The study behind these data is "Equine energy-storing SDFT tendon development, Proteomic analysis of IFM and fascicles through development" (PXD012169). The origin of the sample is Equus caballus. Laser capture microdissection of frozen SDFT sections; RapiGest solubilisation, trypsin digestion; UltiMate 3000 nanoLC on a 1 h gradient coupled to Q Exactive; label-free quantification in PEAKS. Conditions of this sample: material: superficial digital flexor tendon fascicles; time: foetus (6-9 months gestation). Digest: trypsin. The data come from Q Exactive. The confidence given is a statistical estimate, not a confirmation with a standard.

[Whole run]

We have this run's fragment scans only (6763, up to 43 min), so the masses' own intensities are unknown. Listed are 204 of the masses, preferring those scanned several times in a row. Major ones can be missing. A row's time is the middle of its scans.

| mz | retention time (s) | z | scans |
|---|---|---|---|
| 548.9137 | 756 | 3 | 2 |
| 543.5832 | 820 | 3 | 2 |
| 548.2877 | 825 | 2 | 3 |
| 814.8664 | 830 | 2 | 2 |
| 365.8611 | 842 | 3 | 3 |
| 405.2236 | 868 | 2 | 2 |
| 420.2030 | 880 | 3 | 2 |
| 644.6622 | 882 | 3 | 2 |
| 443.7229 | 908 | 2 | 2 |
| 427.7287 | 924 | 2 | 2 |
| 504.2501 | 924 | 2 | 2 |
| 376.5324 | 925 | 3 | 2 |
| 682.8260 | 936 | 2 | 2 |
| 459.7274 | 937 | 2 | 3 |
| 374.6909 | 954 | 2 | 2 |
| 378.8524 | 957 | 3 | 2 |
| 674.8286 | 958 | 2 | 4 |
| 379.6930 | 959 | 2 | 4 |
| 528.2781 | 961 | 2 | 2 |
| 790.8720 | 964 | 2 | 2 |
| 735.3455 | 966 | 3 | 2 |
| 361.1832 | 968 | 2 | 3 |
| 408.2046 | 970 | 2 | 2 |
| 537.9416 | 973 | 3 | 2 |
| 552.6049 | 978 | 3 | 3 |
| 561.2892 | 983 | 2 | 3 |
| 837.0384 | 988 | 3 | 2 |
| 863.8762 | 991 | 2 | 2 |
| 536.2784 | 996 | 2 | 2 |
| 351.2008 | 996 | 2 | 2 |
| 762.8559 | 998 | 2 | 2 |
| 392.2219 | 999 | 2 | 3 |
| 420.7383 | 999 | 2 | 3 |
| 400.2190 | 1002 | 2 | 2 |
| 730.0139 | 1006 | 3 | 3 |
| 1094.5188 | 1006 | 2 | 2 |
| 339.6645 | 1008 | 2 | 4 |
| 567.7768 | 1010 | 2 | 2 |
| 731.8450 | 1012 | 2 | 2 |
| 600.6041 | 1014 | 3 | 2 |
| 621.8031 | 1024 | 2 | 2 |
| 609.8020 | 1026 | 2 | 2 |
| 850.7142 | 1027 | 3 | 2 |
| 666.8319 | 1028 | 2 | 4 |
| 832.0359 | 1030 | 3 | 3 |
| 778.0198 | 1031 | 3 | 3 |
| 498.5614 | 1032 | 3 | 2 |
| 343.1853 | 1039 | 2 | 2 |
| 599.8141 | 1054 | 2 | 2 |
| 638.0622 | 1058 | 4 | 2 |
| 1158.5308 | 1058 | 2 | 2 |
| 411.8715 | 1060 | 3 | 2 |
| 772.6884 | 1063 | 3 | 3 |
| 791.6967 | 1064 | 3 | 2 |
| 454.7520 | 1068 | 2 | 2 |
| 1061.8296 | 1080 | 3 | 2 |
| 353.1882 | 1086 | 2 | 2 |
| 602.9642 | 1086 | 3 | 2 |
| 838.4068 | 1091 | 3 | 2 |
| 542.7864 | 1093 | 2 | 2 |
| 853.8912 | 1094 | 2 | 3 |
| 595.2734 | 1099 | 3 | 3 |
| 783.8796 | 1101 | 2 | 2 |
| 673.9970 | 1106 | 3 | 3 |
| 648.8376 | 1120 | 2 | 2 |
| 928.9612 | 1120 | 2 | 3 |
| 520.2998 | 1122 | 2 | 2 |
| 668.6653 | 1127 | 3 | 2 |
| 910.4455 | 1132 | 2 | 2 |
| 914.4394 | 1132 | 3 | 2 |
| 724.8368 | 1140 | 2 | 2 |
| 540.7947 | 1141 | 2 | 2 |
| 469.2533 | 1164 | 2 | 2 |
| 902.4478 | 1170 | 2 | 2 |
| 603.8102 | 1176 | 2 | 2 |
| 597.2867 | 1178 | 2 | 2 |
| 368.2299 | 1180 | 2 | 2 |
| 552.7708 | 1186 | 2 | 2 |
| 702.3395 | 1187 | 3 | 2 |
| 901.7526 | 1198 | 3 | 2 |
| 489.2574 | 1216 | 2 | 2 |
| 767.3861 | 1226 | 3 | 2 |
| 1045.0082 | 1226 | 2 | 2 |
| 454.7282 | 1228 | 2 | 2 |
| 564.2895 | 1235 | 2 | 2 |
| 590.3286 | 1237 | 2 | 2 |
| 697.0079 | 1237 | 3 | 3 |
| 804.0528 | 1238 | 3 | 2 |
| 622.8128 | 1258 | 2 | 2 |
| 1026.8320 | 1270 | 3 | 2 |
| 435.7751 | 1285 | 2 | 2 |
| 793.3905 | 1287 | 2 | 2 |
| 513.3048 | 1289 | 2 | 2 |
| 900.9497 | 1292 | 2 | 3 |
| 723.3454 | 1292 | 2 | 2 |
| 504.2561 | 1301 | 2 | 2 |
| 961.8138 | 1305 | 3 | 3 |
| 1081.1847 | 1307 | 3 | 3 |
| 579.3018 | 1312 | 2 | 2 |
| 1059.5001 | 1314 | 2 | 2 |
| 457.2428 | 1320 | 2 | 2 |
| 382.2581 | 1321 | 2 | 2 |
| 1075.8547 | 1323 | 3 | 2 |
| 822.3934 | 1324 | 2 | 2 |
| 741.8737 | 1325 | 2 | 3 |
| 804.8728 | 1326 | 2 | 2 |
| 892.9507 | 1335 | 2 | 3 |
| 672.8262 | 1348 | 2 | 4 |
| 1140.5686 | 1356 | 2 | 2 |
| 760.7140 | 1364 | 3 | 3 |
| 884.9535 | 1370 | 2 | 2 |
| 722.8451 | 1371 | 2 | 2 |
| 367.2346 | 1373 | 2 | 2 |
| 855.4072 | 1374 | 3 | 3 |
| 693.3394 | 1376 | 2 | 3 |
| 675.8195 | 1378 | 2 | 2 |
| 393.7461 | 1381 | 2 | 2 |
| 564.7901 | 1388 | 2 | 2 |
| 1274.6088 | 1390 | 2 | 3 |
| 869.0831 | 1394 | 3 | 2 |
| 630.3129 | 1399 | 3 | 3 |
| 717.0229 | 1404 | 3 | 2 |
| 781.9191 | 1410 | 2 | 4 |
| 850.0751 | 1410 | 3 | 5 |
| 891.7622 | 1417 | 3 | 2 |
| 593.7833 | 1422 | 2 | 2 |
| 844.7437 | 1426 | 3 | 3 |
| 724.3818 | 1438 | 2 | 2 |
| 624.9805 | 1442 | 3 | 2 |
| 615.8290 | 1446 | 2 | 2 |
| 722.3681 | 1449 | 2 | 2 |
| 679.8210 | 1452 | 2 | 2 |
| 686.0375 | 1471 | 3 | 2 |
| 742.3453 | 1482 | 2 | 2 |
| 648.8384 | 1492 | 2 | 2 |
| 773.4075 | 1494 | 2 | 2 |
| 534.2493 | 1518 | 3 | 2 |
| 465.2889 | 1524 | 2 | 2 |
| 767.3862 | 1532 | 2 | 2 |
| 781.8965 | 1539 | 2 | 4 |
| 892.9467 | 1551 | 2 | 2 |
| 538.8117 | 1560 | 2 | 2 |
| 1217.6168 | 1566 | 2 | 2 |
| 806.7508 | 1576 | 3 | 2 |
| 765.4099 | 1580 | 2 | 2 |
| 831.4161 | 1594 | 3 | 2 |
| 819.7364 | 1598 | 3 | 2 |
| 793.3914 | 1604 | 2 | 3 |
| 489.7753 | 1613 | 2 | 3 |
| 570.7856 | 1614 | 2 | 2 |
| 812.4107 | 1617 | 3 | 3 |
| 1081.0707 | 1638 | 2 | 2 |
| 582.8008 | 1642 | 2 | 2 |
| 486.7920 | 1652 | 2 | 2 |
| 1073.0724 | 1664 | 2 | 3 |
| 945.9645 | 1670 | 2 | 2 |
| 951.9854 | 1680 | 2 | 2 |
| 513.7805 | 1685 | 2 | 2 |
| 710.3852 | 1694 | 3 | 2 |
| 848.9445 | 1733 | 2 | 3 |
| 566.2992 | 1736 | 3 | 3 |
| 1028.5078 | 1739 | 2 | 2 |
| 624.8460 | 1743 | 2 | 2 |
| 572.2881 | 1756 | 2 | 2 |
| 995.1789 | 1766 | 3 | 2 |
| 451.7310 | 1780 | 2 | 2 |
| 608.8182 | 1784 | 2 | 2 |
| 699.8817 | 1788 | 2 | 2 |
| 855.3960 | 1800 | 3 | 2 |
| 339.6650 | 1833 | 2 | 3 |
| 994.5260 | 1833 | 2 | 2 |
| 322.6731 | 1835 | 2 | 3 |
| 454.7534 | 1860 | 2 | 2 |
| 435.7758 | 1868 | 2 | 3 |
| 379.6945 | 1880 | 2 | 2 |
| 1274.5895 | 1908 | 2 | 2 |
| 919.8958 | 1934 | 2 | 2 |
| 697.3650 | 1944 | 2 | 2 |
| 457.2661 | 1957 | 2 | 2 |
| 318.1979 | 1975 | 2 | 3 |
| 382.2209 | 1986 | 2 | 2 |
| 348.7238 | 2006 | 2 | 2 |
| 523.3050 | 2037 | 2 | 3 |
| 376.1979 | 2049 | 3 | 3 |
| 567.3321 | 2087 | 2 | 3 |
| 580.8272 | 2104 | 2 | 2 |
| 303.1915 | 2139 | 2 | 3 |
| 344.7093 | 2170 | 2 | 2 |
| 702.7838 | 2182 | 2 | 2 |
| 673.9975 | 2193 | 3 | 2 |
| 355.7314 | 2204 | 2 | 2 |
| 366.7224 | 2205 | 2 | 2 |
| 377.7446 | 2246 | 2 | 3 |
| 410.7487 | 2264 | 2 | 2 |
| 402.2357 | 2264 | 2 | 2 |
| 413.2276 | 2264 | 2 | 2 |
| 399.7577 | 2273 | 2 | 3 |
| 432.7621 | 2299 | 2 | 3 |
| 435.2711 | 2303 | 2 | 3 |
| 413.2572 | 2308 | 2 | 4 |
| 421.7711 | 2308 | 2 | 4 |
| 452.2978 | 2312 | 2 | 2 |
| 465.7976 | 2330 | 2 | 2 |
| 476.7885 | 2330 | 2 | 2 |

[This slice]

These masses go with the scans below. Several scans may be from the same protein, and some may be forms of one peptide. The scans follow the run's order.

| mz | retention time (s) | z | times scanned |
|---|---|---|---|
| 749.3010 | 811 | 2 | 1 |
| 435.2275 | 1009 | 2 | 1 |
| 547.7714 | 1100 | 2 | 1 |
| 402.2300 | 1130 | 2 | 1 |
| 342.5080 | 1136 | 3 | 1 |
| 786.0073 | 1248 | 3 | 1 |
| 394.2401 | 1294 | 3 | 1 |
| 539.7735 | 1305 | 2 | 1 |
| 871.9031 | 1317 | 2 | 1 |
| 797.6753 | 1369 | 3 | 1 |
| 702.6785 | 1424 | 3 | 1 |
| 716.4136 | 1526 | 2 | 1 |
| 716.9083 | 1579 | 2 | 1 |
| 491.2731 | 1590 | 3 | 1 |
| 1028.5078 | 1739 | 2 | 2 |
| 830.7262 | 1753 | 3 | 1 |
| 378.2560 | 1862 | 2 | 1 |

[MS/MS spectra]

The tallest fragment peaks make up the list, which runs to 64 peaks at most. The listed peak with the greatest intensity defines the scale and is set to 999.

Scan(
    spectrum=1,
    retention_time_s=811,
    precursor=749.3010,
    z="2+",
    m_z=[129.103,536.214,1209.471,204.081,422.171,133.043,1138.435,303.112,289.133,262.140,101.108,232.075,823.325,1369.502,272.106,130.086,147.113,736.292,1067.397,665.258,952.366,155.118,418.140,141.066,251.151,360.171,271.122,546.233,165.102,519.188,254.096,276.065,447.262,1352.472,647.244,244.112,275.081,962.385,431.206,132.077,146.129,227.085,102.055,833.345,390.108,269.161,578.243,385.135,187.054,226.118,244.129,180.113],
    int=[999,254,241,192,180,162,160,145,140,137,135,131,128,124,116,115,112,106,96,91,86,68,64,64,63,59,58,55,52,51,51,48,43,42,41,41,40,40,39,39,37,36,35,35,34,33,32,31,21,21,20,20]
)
Candidate: KC(+57.02)AADESAENC(+57.02)DK, confident, 99%
Source protein: Albumin (ALB, P35747)
Identified fragments:
- 147.113: y1
- 262.140: y2
- 422.171: y3
- 536.214: y4
- 665.258: y5
- 736.292: y6
- 823.325: y7
- 952.366: y8
- 1067.397: y9
- 1138.435: y10
- 1209.471: y11
- 1369.502: y12
- 289.133: b2
- 360.171: b3
- 431.206: b4
- 546.233: b5
- 833.345: b8
- 962.385: b9
- 129.103: y1-H2O
- 130.086: y1-NH3
- 244.129: y2-H2O
- 519.188: y4-NH3
- 647.244: y5-H2O
- 1352.472: y12-NH3
- 271.122: b2-H2O
- 272.106: b2-NH3
- 101.108: a1
- 204.081: int. C(+57.02)A-CO
- 232.075: int. C(+57.02)A
- 275.081: int. NC(+57.02)
- 276.065: int. C(+57.02)D
- 303.112: int. C(+57.02)AA
- 390.108: int. NC(+57.02)D
- 418.140: int. C(+57.02)AAD
- 102.055: imm(E)
- 133.043: imm(C(cam))

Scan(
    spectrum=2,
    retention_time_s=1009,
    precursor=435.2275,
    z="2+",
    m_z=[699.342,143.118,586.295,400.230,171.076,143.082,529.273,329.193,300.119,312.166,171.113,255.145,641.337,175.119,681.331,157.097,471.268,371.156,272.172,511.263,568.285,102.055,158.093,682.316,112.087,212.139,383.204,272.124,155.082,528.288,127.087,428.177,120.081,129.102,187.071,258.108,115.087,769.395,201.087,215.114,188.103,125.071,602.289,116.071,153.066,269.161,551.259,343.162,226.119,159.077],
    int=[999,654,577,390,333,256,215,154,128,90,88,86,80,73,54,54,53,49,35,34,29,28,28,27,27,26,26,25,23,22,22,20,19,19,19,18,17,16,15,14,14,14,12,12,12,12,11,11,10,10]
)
Candidate: GLP(+15.99)GEAGPR, likely, 75%
Source protein: Collagen type XI alpha 1 chain (COL11A1, A0A5F5PZG0), if the peptide is right
Identified fragments:
- 175.119: y1
- 272.172: y2
- 329.193: y3
- 400.230: y4
- 529.273: y5
- 586.295: y6
- 699.342: y7
- 171.113: b2
- 158.093: y1-NH3
- 255.145: y2-NH3
- 312.166: y3-NH3
- 383.204: y4-NH3
- 511.263: y5-H2O
- 568.285: y6-H2O
- 681.331: y7-H2O
- 682.316: y7-NH3
- 143.118: a2
- 127.087: int. GP-CO
- 143.082: int. P(+15.99)G-CO
- 155.082: int. GP
- 159.077: int. GE-CO
- 171.076: int. P(+15.99)G
- 187.071: int. GE
- 201.087: int. EA
- 226.119: int. AGP
- 258.108: int. GEA
- 300.119: int. P(+15.99)GE
- 371.156: int. P(+15.99)GEA
- 428.177: int. P(+15.99)GEAG
- 102.055: imm(E)
- 112.087: imm(R-NH3)

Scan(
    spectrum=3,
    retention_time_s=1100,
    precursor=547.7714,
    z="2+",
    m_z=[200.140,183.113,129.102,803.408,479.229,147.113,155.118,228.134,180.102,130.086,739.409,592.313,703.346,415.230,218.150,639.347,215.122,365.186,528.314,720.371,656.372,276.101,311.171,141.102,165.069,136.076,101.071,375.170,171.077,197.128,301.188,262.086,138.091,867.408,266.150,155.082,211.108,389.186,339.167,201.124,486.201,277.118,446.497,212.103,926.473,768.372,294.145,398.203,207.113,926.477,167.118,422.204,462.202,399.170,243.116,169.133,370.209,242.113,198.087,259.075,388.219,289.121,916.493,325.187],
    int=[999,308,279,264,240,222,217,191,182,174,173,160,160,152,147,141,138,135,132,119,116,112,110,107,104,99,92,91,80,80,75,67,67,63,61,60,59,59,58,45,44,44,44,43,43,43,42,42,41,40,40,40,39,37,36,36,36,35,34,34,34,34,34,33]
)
Candidate: NLM(+15.99)QLNM(+15.99)AK, confident, 99%
Source protein: Keratocan (KERA, A0A3Q2H3R3)
Identified fragments:
- 147.113: y1
- 218.150: y2
- 365.186: y3
- 479.229: y4
- 592.313: y5
- 720.371: y6
- 867.408: y7
- 228.134: b2
- 375.170: b3
- 129.102: y1-H2O
- 130.086: y1-NH3
- 201.124: y2-NH3
- 301.188: y3-CH4SO
- 415.230: y4-CH4SO
- 462.202: y4-NH3
- 528.314: y5-CH4SO
- 656.372: y6-CH4SO
- 703.346: y6-NH3
- 803.408: y7-CH4SO
- 916.493: y8-CH4SO
- 211.108: b2-NH3
- 311.171: b3-CH4SO
- 486.201: b4-NH3
- 200.140: a2
- 262.086: int. NM(+15.99)
- 276.101: int. M(+15.99)Q
- 389.186: int. LM(+15.99)Q
- 101.071: imm(Q)

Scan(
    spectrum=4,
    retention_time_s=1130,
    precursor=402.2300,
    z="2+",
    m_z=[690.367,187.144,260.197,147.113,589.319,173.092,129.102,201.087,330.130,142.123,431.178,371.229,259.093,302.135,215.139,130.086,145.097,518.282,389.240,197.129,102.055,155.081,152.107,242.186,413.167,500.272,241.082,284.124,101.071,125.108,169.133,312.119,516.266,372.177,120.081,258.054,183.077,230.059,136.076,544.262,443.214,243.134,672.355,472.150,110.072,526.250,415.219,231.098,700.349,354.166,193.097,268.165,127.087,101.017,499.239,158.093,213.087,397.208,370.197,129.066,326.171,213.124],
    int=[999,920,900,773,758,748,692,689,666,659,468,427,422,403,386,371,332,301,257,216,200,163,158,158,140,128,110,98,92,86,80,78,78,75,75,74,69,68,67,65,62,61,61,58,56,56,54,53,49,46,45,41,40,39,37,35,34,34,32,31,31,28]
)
Candidate: ITAEELK, confident, 98%
Source protein: peptidylprolyl isomerase (FKBP10, A0A9L0T2S0)
Identified fragments:
- 147.113: y1
- 260.197: y2
- 389.240: y3
- 518.282: y4
- 589.319: y5
- 690.367: y6
- 215.139: b2
- 415.219: b4
- 544.262: b5
- 129.102: y1-H2O
- 130.086: y1-NH3
- 242.186: y2-H2O
- 371.229: y3-H2O
- 500.272: y4-H2O
- 672.355: y6-H2O
- 197.129: b2-H2O
- 268.165: b3-H2O
- 397.208: b4-H2O
- 526.250: b5-H2O
- 187.144: a2
- 516.266: a5
- 145.097: int. TA-CO
- 155.081: int. TA-H2O
- 173.092: int. TA
- 183.077: int. AE-H2O
- 201.087: int. AE
- 231.098: int. EE-CO
- 241.082: int. EE-H2O
- 243.134: int. EL
- 259.093: int. EE
- 284.124: int. TAE-H2O
- 302.135: int. TAE
- 312.119: int. AEE-H2O
- 330.130: int. AEE
- 354.166: int. EEL-H2O
- 372.177: int. EEL
- 431.178: int. TAEE
- 443.214: int. AEEL
- 102.055: imm(E)

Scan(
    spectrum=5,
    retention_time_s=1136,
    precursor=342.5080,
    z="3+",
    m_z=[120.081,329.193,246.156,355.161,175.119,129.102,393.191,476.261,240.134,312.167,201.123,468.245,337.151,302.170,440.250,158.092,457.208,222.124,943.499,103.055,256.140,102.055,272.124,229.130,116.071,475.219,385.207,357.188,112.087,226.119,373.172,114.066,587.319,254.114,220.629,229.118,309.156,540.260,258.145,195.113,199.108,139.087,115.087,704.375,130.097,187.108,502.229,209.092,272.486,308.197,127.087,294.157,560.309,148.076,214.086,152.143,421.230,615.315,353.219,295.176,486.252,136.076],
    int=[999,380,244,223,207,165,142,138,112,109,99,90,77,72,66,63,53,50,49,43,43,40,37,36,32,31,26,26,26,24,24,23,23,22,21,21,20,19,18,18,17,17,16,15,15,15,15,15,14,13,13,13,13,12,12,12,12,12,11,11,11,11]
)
Candidate: EKDLFM(+15.99)AR, confident, 99%
Source protein: Alpha-fetoprotein (AFP, P49066)
Identified fragments:
- 175.119: y1
- 246.156: y2
- 393.191: y3
- 540.260: y4
- 258.145: b2
- 373.172: b3
- 486.252: b4
- 158.092: y1-NH3
- 229.130: y2-NH3
- 329.193: y3-CH4SO
- 476.261: y4-CH4SO
- 704.375: y6-CH4SO
- 240.134: b2-H2O
- 355.161: b3-H2O
- 468.245: b4-H2O
- 615.315: b5-H2O
- 102.055: a1
- 201.123: int. DL-CO
- 229.118: int. DL
- 112.087: imm(R-NH3)
- 120.081: imm(F)

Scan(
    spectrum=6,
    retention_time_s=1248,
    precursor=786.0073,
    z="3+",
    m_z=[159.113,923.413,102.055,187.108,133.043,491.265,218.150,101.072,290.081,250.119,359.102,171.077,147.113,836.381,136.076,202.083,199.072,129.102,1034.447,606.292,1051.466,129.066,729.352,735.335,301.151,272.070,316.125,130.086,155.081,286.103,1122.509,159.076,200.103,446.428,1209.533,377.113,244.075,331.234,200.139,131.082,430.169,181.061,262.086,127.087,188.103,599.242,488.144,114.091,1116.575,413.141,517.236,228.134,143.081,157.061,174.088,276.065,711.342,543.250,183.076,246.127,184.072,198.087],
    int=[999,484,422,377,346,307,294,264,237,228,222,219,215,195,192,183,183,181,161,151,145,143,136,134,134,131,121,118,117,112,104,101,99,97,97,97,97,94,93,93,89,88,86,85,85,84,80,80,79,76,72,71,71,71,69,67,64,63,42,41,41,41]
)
Candidate: SVNSGGNIEC(+57.02)ESAQSTEDC(+57.02)IAK, confident, 99%
Source protein: Serotransferrin (TF, P27425)
Identified fragments:
- 147.113: y1
- 218.150: y2
- 331.234: y3
- 491.265: y4
- 606.292: y5
- 735.335: y6
- 836.381: y7
- 923.413: y8
- 1051.466: y9
- 1122.509: y10
- 1209.533: y11
- 187.108: b2
- 301.151: b3
- 729.352: b8
- 129.102: y1-H2O
- 130.086: y1-NH3
- 200.139: y2-H2O
- 1034.447: y9-NH3
- 517.236: y9-H2O++
- 599.242: b7-NH3
- 711.342: b8-H2O
- 159.113: a2
- 131.082: int. SA-CO
- 159.076: int. SA
- 174.088: int. NS-CO
- 184.072: int. NS-H2O
- 200.103: int. AQ
- 202.083: int. NS
- 228.134: int. NI
- 262.086: int. EC(+57.02)-CO
- 272.070: int. EC(+57.02)-H2O
- 276.065: int. DC(+57.02)
- 290.081: int. EC(+57.02)
- 316.125: int. NSGG
- 359.102: int. C(+57.02)ES-H2O
- 377.113: int. C(+57.02)ES
- 101.072: imm(Q)
- 102.055: imm(E)
- 133.043: imm(C(cam))

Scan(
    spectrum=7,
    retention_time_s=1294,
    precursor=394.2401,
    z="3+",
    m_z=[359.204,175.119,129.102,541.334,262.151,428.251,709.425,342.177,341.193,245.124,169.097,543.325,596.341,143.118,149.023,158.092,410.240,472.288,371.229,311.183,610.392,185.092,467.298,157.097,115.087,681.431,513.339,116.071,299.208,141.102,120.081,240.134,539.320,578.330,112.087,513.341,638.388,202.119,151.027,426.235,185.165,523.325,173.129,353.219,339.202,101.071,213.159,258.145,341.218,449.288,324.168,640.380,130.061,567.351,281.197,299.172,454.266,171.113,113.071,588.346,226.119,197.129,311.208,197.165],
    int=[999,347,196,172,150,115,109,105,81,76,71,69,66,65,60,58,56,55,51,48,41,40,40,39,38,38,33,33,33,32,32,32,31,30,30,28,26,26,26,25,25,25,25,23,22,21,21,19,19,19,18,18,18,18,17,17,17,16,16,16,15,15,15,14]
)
Candidate: GLKEIPAIPSR, confident, 99%
Source protein: Keratocan (KERA, A0A3Q2H3R3)
Identified fragments:
- 175.119: y1
- 262.151: y2
- 359.204: y3
- 472.288: y4
- 543.325: y5
- 640.380: y6
- 171.113: b2
- 299.208: b3
- 428.251: b4
- 541.334: b5
- 638.388: b6
- 709.425: b7
- 158.092: y1-NH3
- 245.124: y2-NH3
- 341.193: y3-H2O
- 342.177: y3-NH3
- 281.197: b3-H2O
- 141.102: b3-H2O++
- 410.240: b4-H2O
- 523.325: b5-H2O
- 311.183: b6-NH3++
- 143.118: a2
- 513.339: a5
- 610.392: a6
- 681.431: a7
- 157.097: int. PS-CO
- 169.097: int. PA
- 185.092: int. PS
- 240.134: int. KE-H2O
- 258.145: int. KE
- 353.219: int. LKE-H2O
- 371.229: int. LKE
- 112.087: imm(R-NH3)

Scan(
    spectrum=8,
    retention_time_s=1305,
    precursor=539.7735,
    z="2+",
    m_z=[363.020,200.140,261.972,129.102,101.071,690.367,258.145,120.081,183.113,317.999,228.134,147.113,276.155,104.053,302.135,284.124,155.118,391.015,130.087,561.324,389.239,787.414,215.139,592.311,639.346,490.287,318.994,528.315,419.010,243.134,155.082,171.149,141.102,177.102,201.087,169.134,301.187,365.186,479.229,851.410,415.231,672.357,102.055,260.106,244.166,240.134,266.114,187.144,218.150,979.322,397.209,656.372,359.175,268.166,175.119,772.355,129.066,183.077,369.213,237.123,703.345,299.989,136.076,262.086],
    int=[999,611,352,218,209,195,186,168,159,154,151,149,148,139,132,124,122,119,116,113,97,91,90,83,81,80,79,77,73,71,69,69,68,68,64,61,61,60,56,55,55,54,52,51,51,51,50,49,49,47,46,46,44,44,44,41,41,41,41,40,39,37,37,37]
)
Relative to scan 3, the neutral mass is about 16.00 Da lighter. Recurring here: scan 3's b2, y1, y2, y3, y4 and y5. Moved by the same mass: that scan's b3 to 359.175, y7 to 851.410.
Candidate: NLMQLNM(+15.99)AK, confident, 99%
Source protein: Keratocan (KERA, A0A3Q2H3R3)
Identified fragments:
- 147.113: y1
- 218.150: y2
- 365.186: y3
- 479.229: y4
- 592.311: y5
- 851.410: y7
- 228.134: b2
- 359.175: b3
- 129.102: y1-H2O
- 130.087: y1-NH3
- 301.187: y3-CH4SO
- 415.231: y4-CH4SO
- 528.315: y5-CH4SO
- 656.372: y6-CH4SO
- 703.345: y6-NH3
- 787.414: y7-CH4SO
- 200.140: a2
- 101.071: imm(Q)
- 104.053: imm(M)

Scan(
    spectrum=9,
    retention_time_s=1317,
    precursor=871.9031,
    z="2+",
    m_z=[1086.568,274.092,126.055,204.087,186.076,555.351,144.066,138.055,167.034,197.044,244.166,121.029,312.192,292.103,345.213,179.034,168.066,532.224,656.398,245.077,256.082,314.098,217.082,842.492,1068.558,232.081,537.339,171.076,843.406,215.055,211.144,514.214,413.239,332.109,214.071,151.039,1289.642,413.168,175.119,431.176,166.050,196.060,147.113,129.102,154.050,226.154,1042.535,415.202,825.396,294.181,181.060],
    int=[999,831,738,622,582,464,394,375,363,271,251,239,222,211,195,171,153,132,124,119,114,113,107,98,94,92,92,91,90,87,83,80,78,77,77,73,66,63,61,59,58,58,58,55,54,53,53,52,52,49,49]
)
Candidate: DESVTPLTPK, carrying O-linked sugar of composition HexNAc1Hex1NeuAc1 (+656.228 Da) at an undetermined site, probable, 90%
Source protein: Mimecan (OGN, F6PVJ6)
Identified fragments:
- 147.113: y1
- 244.166: y2
- 345.213: y3
- 555.351: y5
- 656.398: y6
- 842.492: y8
- 245.077: b2
- 332.109: b3
- 431.176: b4
- 532.224: b5
- 843.406: b8
- 129.102: y1-H2O
- 226.154: y2-H2O
- 537.339: y5-H2O
- 413.239: y8-NH3++
- 314.098: b3-H2O
- 413.168: b4-H2O
- 514.214: b5-H2O
- 825.396: b8-H2O
- 217.082: a2
- 138.055: HexNAc fragment
- 144.066: HexNAc fragment
- 168.066: HexNAc-2H2O
- 186.076: HexNAc-H2O
- 204.087: HexNAc
- 274.092: NeuAc-H2O
- 292.103: NeuAc
- 1086.568: Y0
- 1289.642: Y1
- 211.144: int. PL
- 294.181: int. TPL-H2O
- 312.192: int. TPL

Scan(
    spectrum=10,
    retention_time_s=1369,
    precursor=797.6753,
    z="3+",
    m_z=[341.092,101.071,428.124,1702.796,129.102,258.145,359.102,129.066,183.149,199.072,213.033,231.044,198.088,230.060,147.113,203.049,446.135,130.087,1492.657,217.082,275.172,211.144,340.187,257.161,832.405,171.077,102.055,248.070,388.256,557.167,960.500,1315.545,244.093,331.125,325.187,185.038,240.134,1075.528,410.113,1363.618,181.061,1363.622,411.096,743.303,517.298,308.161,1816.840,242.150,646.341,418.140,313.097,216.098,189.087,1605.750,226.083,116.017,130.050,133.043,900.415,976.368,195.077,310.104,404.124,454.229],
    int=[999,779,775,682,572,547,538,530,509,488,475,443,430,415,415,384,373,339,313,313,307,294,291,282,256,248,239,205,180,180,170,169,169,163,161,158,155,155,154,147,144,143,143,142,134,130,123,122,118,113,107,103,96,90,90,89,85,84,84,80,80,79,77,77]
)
Candidate: C(+39.99)SQSENPLEC(+57.02)QDKGEEELQK, likely, 75%
Source protein: Alpha-fetoprotein (AFP, P49066), if the peptide is right
Identified fragments:
- 147.113: y1
- 275.172: y2
- 388.256: y3
- 517.298: y4
- 646.341: y5
- 832.405: y7
- 960.500: y8
- 1075.528: y9
- 1363.618: y11
- 1492.657: y12
- 1605.750: y13
- 1702.796: y14
- 1816.840: y15
- 231.044: b2
- 359.102: b3
- 446.135: b4
- 129.102: y1-H2O
- 130.087: y1-NH3
- 257.161: y2-H2O
- 258.145: y2-NH3
- 900.415: y15-NH3++
- 213.033: b2-H2O
- 341.092: b3-H2O
- 428.124: b4-H2O
- 557.167: b5-H2O
- 116.017: a1
- 203.049: a2
- 418.140: a4
- 183.149: int. PL-CO
- 189.087: int. SE-CO
- 198.088: int. SQ-H2O
- 199.072: int. SE-H2O
- 211.144: int. PL
- 216.098: int. SQ
- 217.082: int. SE
- 226.083: int. EN-H2O
- 242.150: int. LQ
- 244.093: int. EN
- 325.187: int. NPL
- 331.125: int. SEN
- 340.187: int. PLE
- 404.124: int. C(+57.02)QD
- 454.229: int. ENPL
- 743.303: int. PLEC(+57.02)QD
- 101.071: imm(Q)
- 102.055: imm(E)
- 133.043: imm(C(cam))

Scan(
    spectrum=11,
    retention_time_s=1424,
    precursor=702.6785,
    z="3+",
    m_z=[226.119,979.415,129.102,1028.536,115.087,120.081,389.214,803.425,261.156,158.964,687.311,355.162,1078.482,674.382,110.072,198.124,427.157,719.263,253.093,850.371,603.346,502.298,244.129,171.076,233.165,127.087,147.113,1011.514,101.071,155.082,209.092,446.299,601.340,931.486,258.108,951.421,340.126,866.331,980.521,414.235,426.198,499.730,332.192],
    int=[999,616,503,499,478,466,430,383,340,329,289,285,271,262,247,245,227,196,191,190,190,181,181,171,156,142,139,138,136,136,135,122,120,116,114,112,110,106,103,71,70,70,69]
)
Candidate: LFSSHDYEVPQEATLGANK, confident, 99%
Source protein: peptidylprolyl isomerase (FKBP10, A0A9L0T2S0)
Identified fragments:
- 147.113: y1
- 332.192: y3
- 389.214: y4
- 502.298: y5
- 603.346: y6
- 674.382: y7
- 803.425: y8
- 931.486: y9
- 1028.536: y10
- 687.311: b6
- 850.371: b7
- 979.415: b8
- 1078.482: b9
- 129.102: y1-H2O
- 244.129: y2-NH3
- 1011.514: y10-NH3
- 233.165: a2
- 951.421: a8
- 198.124: int. PQ-CO
- 226.119: int. PQ
- 253.093: int. HD
- 258.108: int. QE
- 340.126: int. SHD
- 355.162: int. PQE
- 426.198: int. PQEA
- 427.157: int. SSHD
- 101.071: imm(Q)
- 110.072: imm(H)
- 120.081: imm(F)

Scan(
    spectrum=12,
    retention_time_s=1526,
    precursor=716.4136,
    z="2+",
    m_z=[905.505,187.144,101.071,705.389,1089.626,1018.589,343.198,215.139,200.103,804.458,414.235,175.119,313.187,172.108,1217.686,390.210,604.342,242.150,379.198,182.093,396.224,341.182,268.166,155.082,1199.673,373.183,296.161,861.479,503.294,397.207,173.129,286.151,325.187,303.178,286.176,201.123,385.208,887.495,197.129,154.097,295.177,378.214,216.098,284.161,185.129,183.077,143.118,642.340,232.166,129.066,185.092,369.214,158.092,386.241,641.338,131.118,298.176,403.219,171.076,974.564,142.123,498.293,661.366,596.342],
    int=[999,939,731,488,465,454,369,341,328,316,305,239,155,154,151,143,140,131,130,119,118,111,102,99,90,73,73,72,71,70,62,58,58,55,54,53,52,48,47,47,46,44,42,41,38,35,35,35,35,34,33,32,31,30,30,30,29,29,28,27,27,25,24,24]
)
Candidate: TLQAITVTTLSQR, confident, 99%
Source protein: Alpha-fetoprotein (AFP, P49066)
Identified fragments:
- 175.119: y1
- 303.178: y2
- 390.210: y3
- 503.294: y4
- 604.342: y5
- 705.389: y6
- 804.458: y7
- 905.505: y8
- 1018.589: y9
- 1089.626: y10
- 1217.686: y11
- 215.139: b2
- 343.198: b3
- 414.235: b4
- 158.092: y1-NH3
- 286.151: y2-NH3
- 373.183: y3-NH3
- 887.495: y8-H2O
- 1199.673: y11-H2O
- 197.129: b2-H2O
- 325.187: b3-H2O
- 396.224: b4-H2O
- 397.207: b4-NH3
- 187.144: a2
- 386.241: a4
- 172.108: int. QA-CO
- 173.129: int. TV-CO
- 185.129: int. AI
- 200.103: int. QA
- 201.123: int. TV
- 216.098: int. SQ
- 242.150: int. LQ
- 268.166: int. AIT-H2O
- 286.176: int. AIT
- 313.187: int. LQA
- 403.219: int. TVTT
- 101.071: imm(Q)

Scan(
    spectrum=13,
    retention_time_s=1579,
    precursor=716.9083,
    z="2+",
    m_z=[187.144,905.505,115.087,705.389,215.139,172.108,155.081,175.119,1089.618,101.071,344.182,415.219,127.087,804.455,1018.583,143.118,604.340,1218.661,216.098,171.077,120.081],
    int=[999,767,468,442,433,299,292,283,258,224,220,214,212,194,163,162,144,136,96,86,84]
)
Compared with scan 12, this peptide measures about 0.99 Da heavier. The peaks in common include that scan's b2, y1, y5, y6, y7, y8, y9 and y10. Shifted by that mass: scan 12's b3 to 344.182, b4 to 415.219, y11 to 1218.661.
Candidate: TLQ(+0.98)AITVTTLSQR, confident, 99%
Source protein: Alpha-fetoprotein (AFP, P49066)
Identified fragments:
- 175.119: y1
- 604.340: y5
- 705.389: y6
- 804.455: y7
- 905.505: y8
- 1018.583: y9
- 1089.618: y10
- 1218.661: y11
- 215.139: b2
- 344.182: b3
- 415.219: b4
- 187.144: a2
- 216.098: int. SQ
- 101.071: imm(Q)

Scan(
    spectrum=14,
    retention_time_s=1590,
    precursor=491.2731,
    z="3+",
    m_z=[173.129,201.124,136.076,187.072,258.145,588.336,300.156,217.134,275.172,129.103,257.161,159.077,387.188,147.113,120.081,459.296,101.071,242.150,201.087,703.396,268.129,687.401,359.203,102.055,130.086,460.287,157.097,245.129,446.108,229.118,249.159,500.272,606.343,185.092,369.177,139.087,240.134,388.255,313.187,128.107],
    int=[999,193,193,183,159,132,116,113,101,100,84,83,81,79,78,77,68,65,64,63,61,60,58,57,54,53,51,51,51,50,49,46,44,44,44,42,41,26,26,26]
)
Candidate: SLGELPSTVEALQK, confident, 99%
Source protein: Cytoskeleton associated protein 4 (CKAP4, F6VUR4)
Identified fragments:
- 147.113: y1
- 275.172: y2
- 388.255: y3
- 459.296: y4
- 588.336: y5
- 687.401: y6
- 201.124: b2
- 258.145: b3
- 387.188: b4
- 500.272: b5
- 129.103: y1-H2O
- 130.086: y1-NH3
- 257.161: y2-H2O
- 240.134: b3-H2O
- 369.177: b4-H2O
- 173.129: a2
- 157.097: int. PS-CO
- 159.077: int. GE-CO
- 185.092: int. PS
- 187.072: int. GE
- 201.087: int. EA
- 229.118: int. VE
- 242.150: int. LQ
- 300.156: int. LGE
- 313.187: int. ALQ
- 101.071: imm(Q)
- 102.055: imm(E)

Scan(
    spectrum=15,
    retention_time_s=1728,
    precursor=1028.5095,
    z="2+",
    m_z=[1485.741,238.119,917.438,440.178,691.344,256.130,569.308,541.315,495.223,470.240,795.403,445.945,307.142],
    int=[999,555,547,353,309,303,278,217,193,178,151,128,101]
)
Candidate: DSPASIPPFQVPEPVTSC(+57.02)K, probable, 90%
Source protein: Alpha-fetoprotein (AFP, P49066)
Identified fragments:
- 307.142: y2
- 495.223: y4
- 691.344: y6
- 917.438: y8
- 1485.741: y13
- 440.178: b5-H2O
- 238.119: int. SPA-H2O
- 256.130: int. SPA
- 470.240: int. PPFQ
- 569.308: int. PPFQV

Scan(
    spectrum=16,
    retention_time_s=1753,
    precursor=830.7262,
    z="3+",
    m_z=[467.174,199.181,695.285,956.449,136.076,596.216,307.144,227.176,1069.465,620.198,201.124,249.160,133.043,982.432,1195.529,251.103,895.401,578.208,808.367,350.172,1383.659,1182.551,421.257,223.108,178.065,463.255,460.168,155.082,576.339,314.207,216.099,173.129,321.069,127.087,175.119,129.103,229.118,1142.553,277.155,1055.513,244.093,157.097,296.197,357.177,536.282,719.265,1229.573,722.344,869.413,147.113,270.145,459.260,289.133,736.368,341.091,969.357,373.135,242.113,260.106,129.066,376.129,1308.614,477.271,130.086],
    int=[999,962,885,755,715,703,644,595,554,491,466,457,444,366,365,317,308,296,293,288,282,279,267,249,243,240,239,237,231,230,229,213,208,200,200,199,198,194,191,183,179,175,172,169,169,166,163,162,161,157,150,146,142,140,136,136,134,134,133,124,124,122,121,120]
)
Candidate: LISYVC(+57.02)SQEDILSSSIVEC(+57.02)C(+57.02)K, confident, 99%
Source protein: Alpha-fetoprotein (AFP, P49066)
Identified fragments:
- 147.113: y1
- 307.144: y2
- 467.174: y3
- 596.216: y4
- 695.285: y5
- 808.367: y6
- 895.401: y7
- 982.432: y8
- 1069.465: y9
- 1182.551: y10
- 227.176: b2
- 314.207: b3
- 477.271: b4
- 576.339: b5
- 736.368: b6
- 1195.529: b10
- 1308.614: b11
- 129.103: y1-H2O
- 130.086: y1-NH3
- 289.133: y2-H2O
- 578.208: y4-H2O
- 296.197: b3-H2O
- 459.260: b4-H2O
- 199.181: a2
- 173.129: int. IS-CO
- 201.124: int. IS
- 216.099: int. SQ
- 223.108: int. SY-CO
- 229.118: int. DI
- 251.103: int. SY
- 260.106: int. VC(+57.02)
- 321.069: int. C(+57.02)C(+57.02)
- 350.172: int. SYV
- 373.135: int. QED
- 376.129: int. C(+57.02)SQ
- 460.168: int. SQED
- 463.255: int. ISYV
- 133.043: imm(C(cam))
- 136.076: imm(Y)

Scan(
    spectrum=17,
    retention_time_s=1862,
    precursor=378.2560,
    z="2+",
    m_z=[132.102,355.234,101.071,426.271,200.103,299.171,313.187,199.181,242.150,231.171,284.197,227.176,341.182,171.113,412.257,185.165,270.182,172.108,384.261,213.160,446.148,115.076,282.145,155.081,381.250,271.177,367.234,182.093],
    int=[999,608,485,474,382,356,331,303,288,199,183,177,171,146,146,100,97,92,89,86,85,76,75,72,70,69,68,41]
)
Candidate: LLQAVVI, probable, 95%
Source protein: Keratocan (KERA, A0A3Q2H3R3)
Identified fragments:
- 132.102: y1
- 231.171: y2
- 227.176: b2
- 355.234: b3
- 426.271: b4
- 213.160: y2-H2O
- 199.181: a2
- 171.113: int. AV
- 172.108: int. QA-CO
- 200.103: int. QA
- 242.150: int. LQ
- 270.182: int. AVV
- 299.171: int. QAV
- 313.187: int. LQA
- 412.257: int. LQAV
- 101.071: imm(Q)

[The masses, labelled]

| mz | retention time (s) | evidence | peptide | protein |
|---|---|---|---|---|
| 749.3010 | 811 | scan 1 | KC(+57.02)AADESAENC(+57.02)DK | ALB |
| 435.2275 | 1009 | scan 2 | GLP(+15.99)GEAGPR (uncertain) | COL11A1, if the peptide is right |
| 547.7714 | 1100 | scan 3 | NLM(+15.99)QLNM(+15.99)AK | KERA |
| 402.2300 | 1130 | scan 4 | ITAEELK | FKBP10 |
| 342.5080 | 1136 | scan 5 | EKDLFM(+15.99)AR | AFP |
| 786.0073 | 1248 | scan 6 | SVNSGGNIEC(+57.02)ESAQSTEDC(+57.02)IAK | TF |
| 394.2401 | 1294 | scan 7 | GLKEIPAIPSR | KERA |
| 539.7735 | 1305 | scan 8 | NLMQLNM(+15.99)AK | KERA |
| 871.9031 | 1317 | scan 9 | DESVTPLTPK plus O-linked sugar of composition HexNAc1Hex1NeuAc1 (+656.228 Da), site not determined | OGN |
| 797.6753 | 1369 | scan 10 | C(+39.99)SQSENPLEC(+57.02)QDKGEEELQK (uncertain) | AFP, if the peptide is right |
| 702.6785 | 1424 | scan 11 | LFSSHDYEVPQEATLGANK | FKBP10 |
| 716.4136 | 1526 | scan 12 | TLQAITVTTLSQR | AFP |
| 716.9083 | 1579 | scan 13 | TLQ(+0.98)AITVTTLSQR | AFP |
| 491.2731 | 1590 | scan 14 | SLGELPSTVEALQK | CKAP4 |
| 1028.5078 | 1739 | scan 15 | DSPASIPPFQVPEPVTSC(+57.02)K | AFP |
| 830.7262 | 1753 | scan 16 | LISYVC(+57.02)SQEDILSSSIVEC(+57.02)C(+57.02)K | AFP |
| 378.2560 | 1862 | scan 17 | LLQAVVI | KERA |

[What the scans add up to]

- Scans 3, 7, 8 and 17: 3 peptides of Keratocan (KERA, A0A3Q2H3R3). These scans cover residues 99-109, 230-238 and 383-389 of its 389 residues.
- Scans 4 and 11: 2 peptides of peptidylprolyl isomerase (FKBP10, A0A9L0T2S0). These scans cover residues 377-395 and 523-529 of its 543 residues.
- Scans 5, 12, 13, 15 and 16: 4 peptides of Alpha-fetoprotein (AFP, P49066). These scans cover residues 131-149, 234-246, 284-304 and 346-353 of its 609 residues. Scan 10 may belong here too.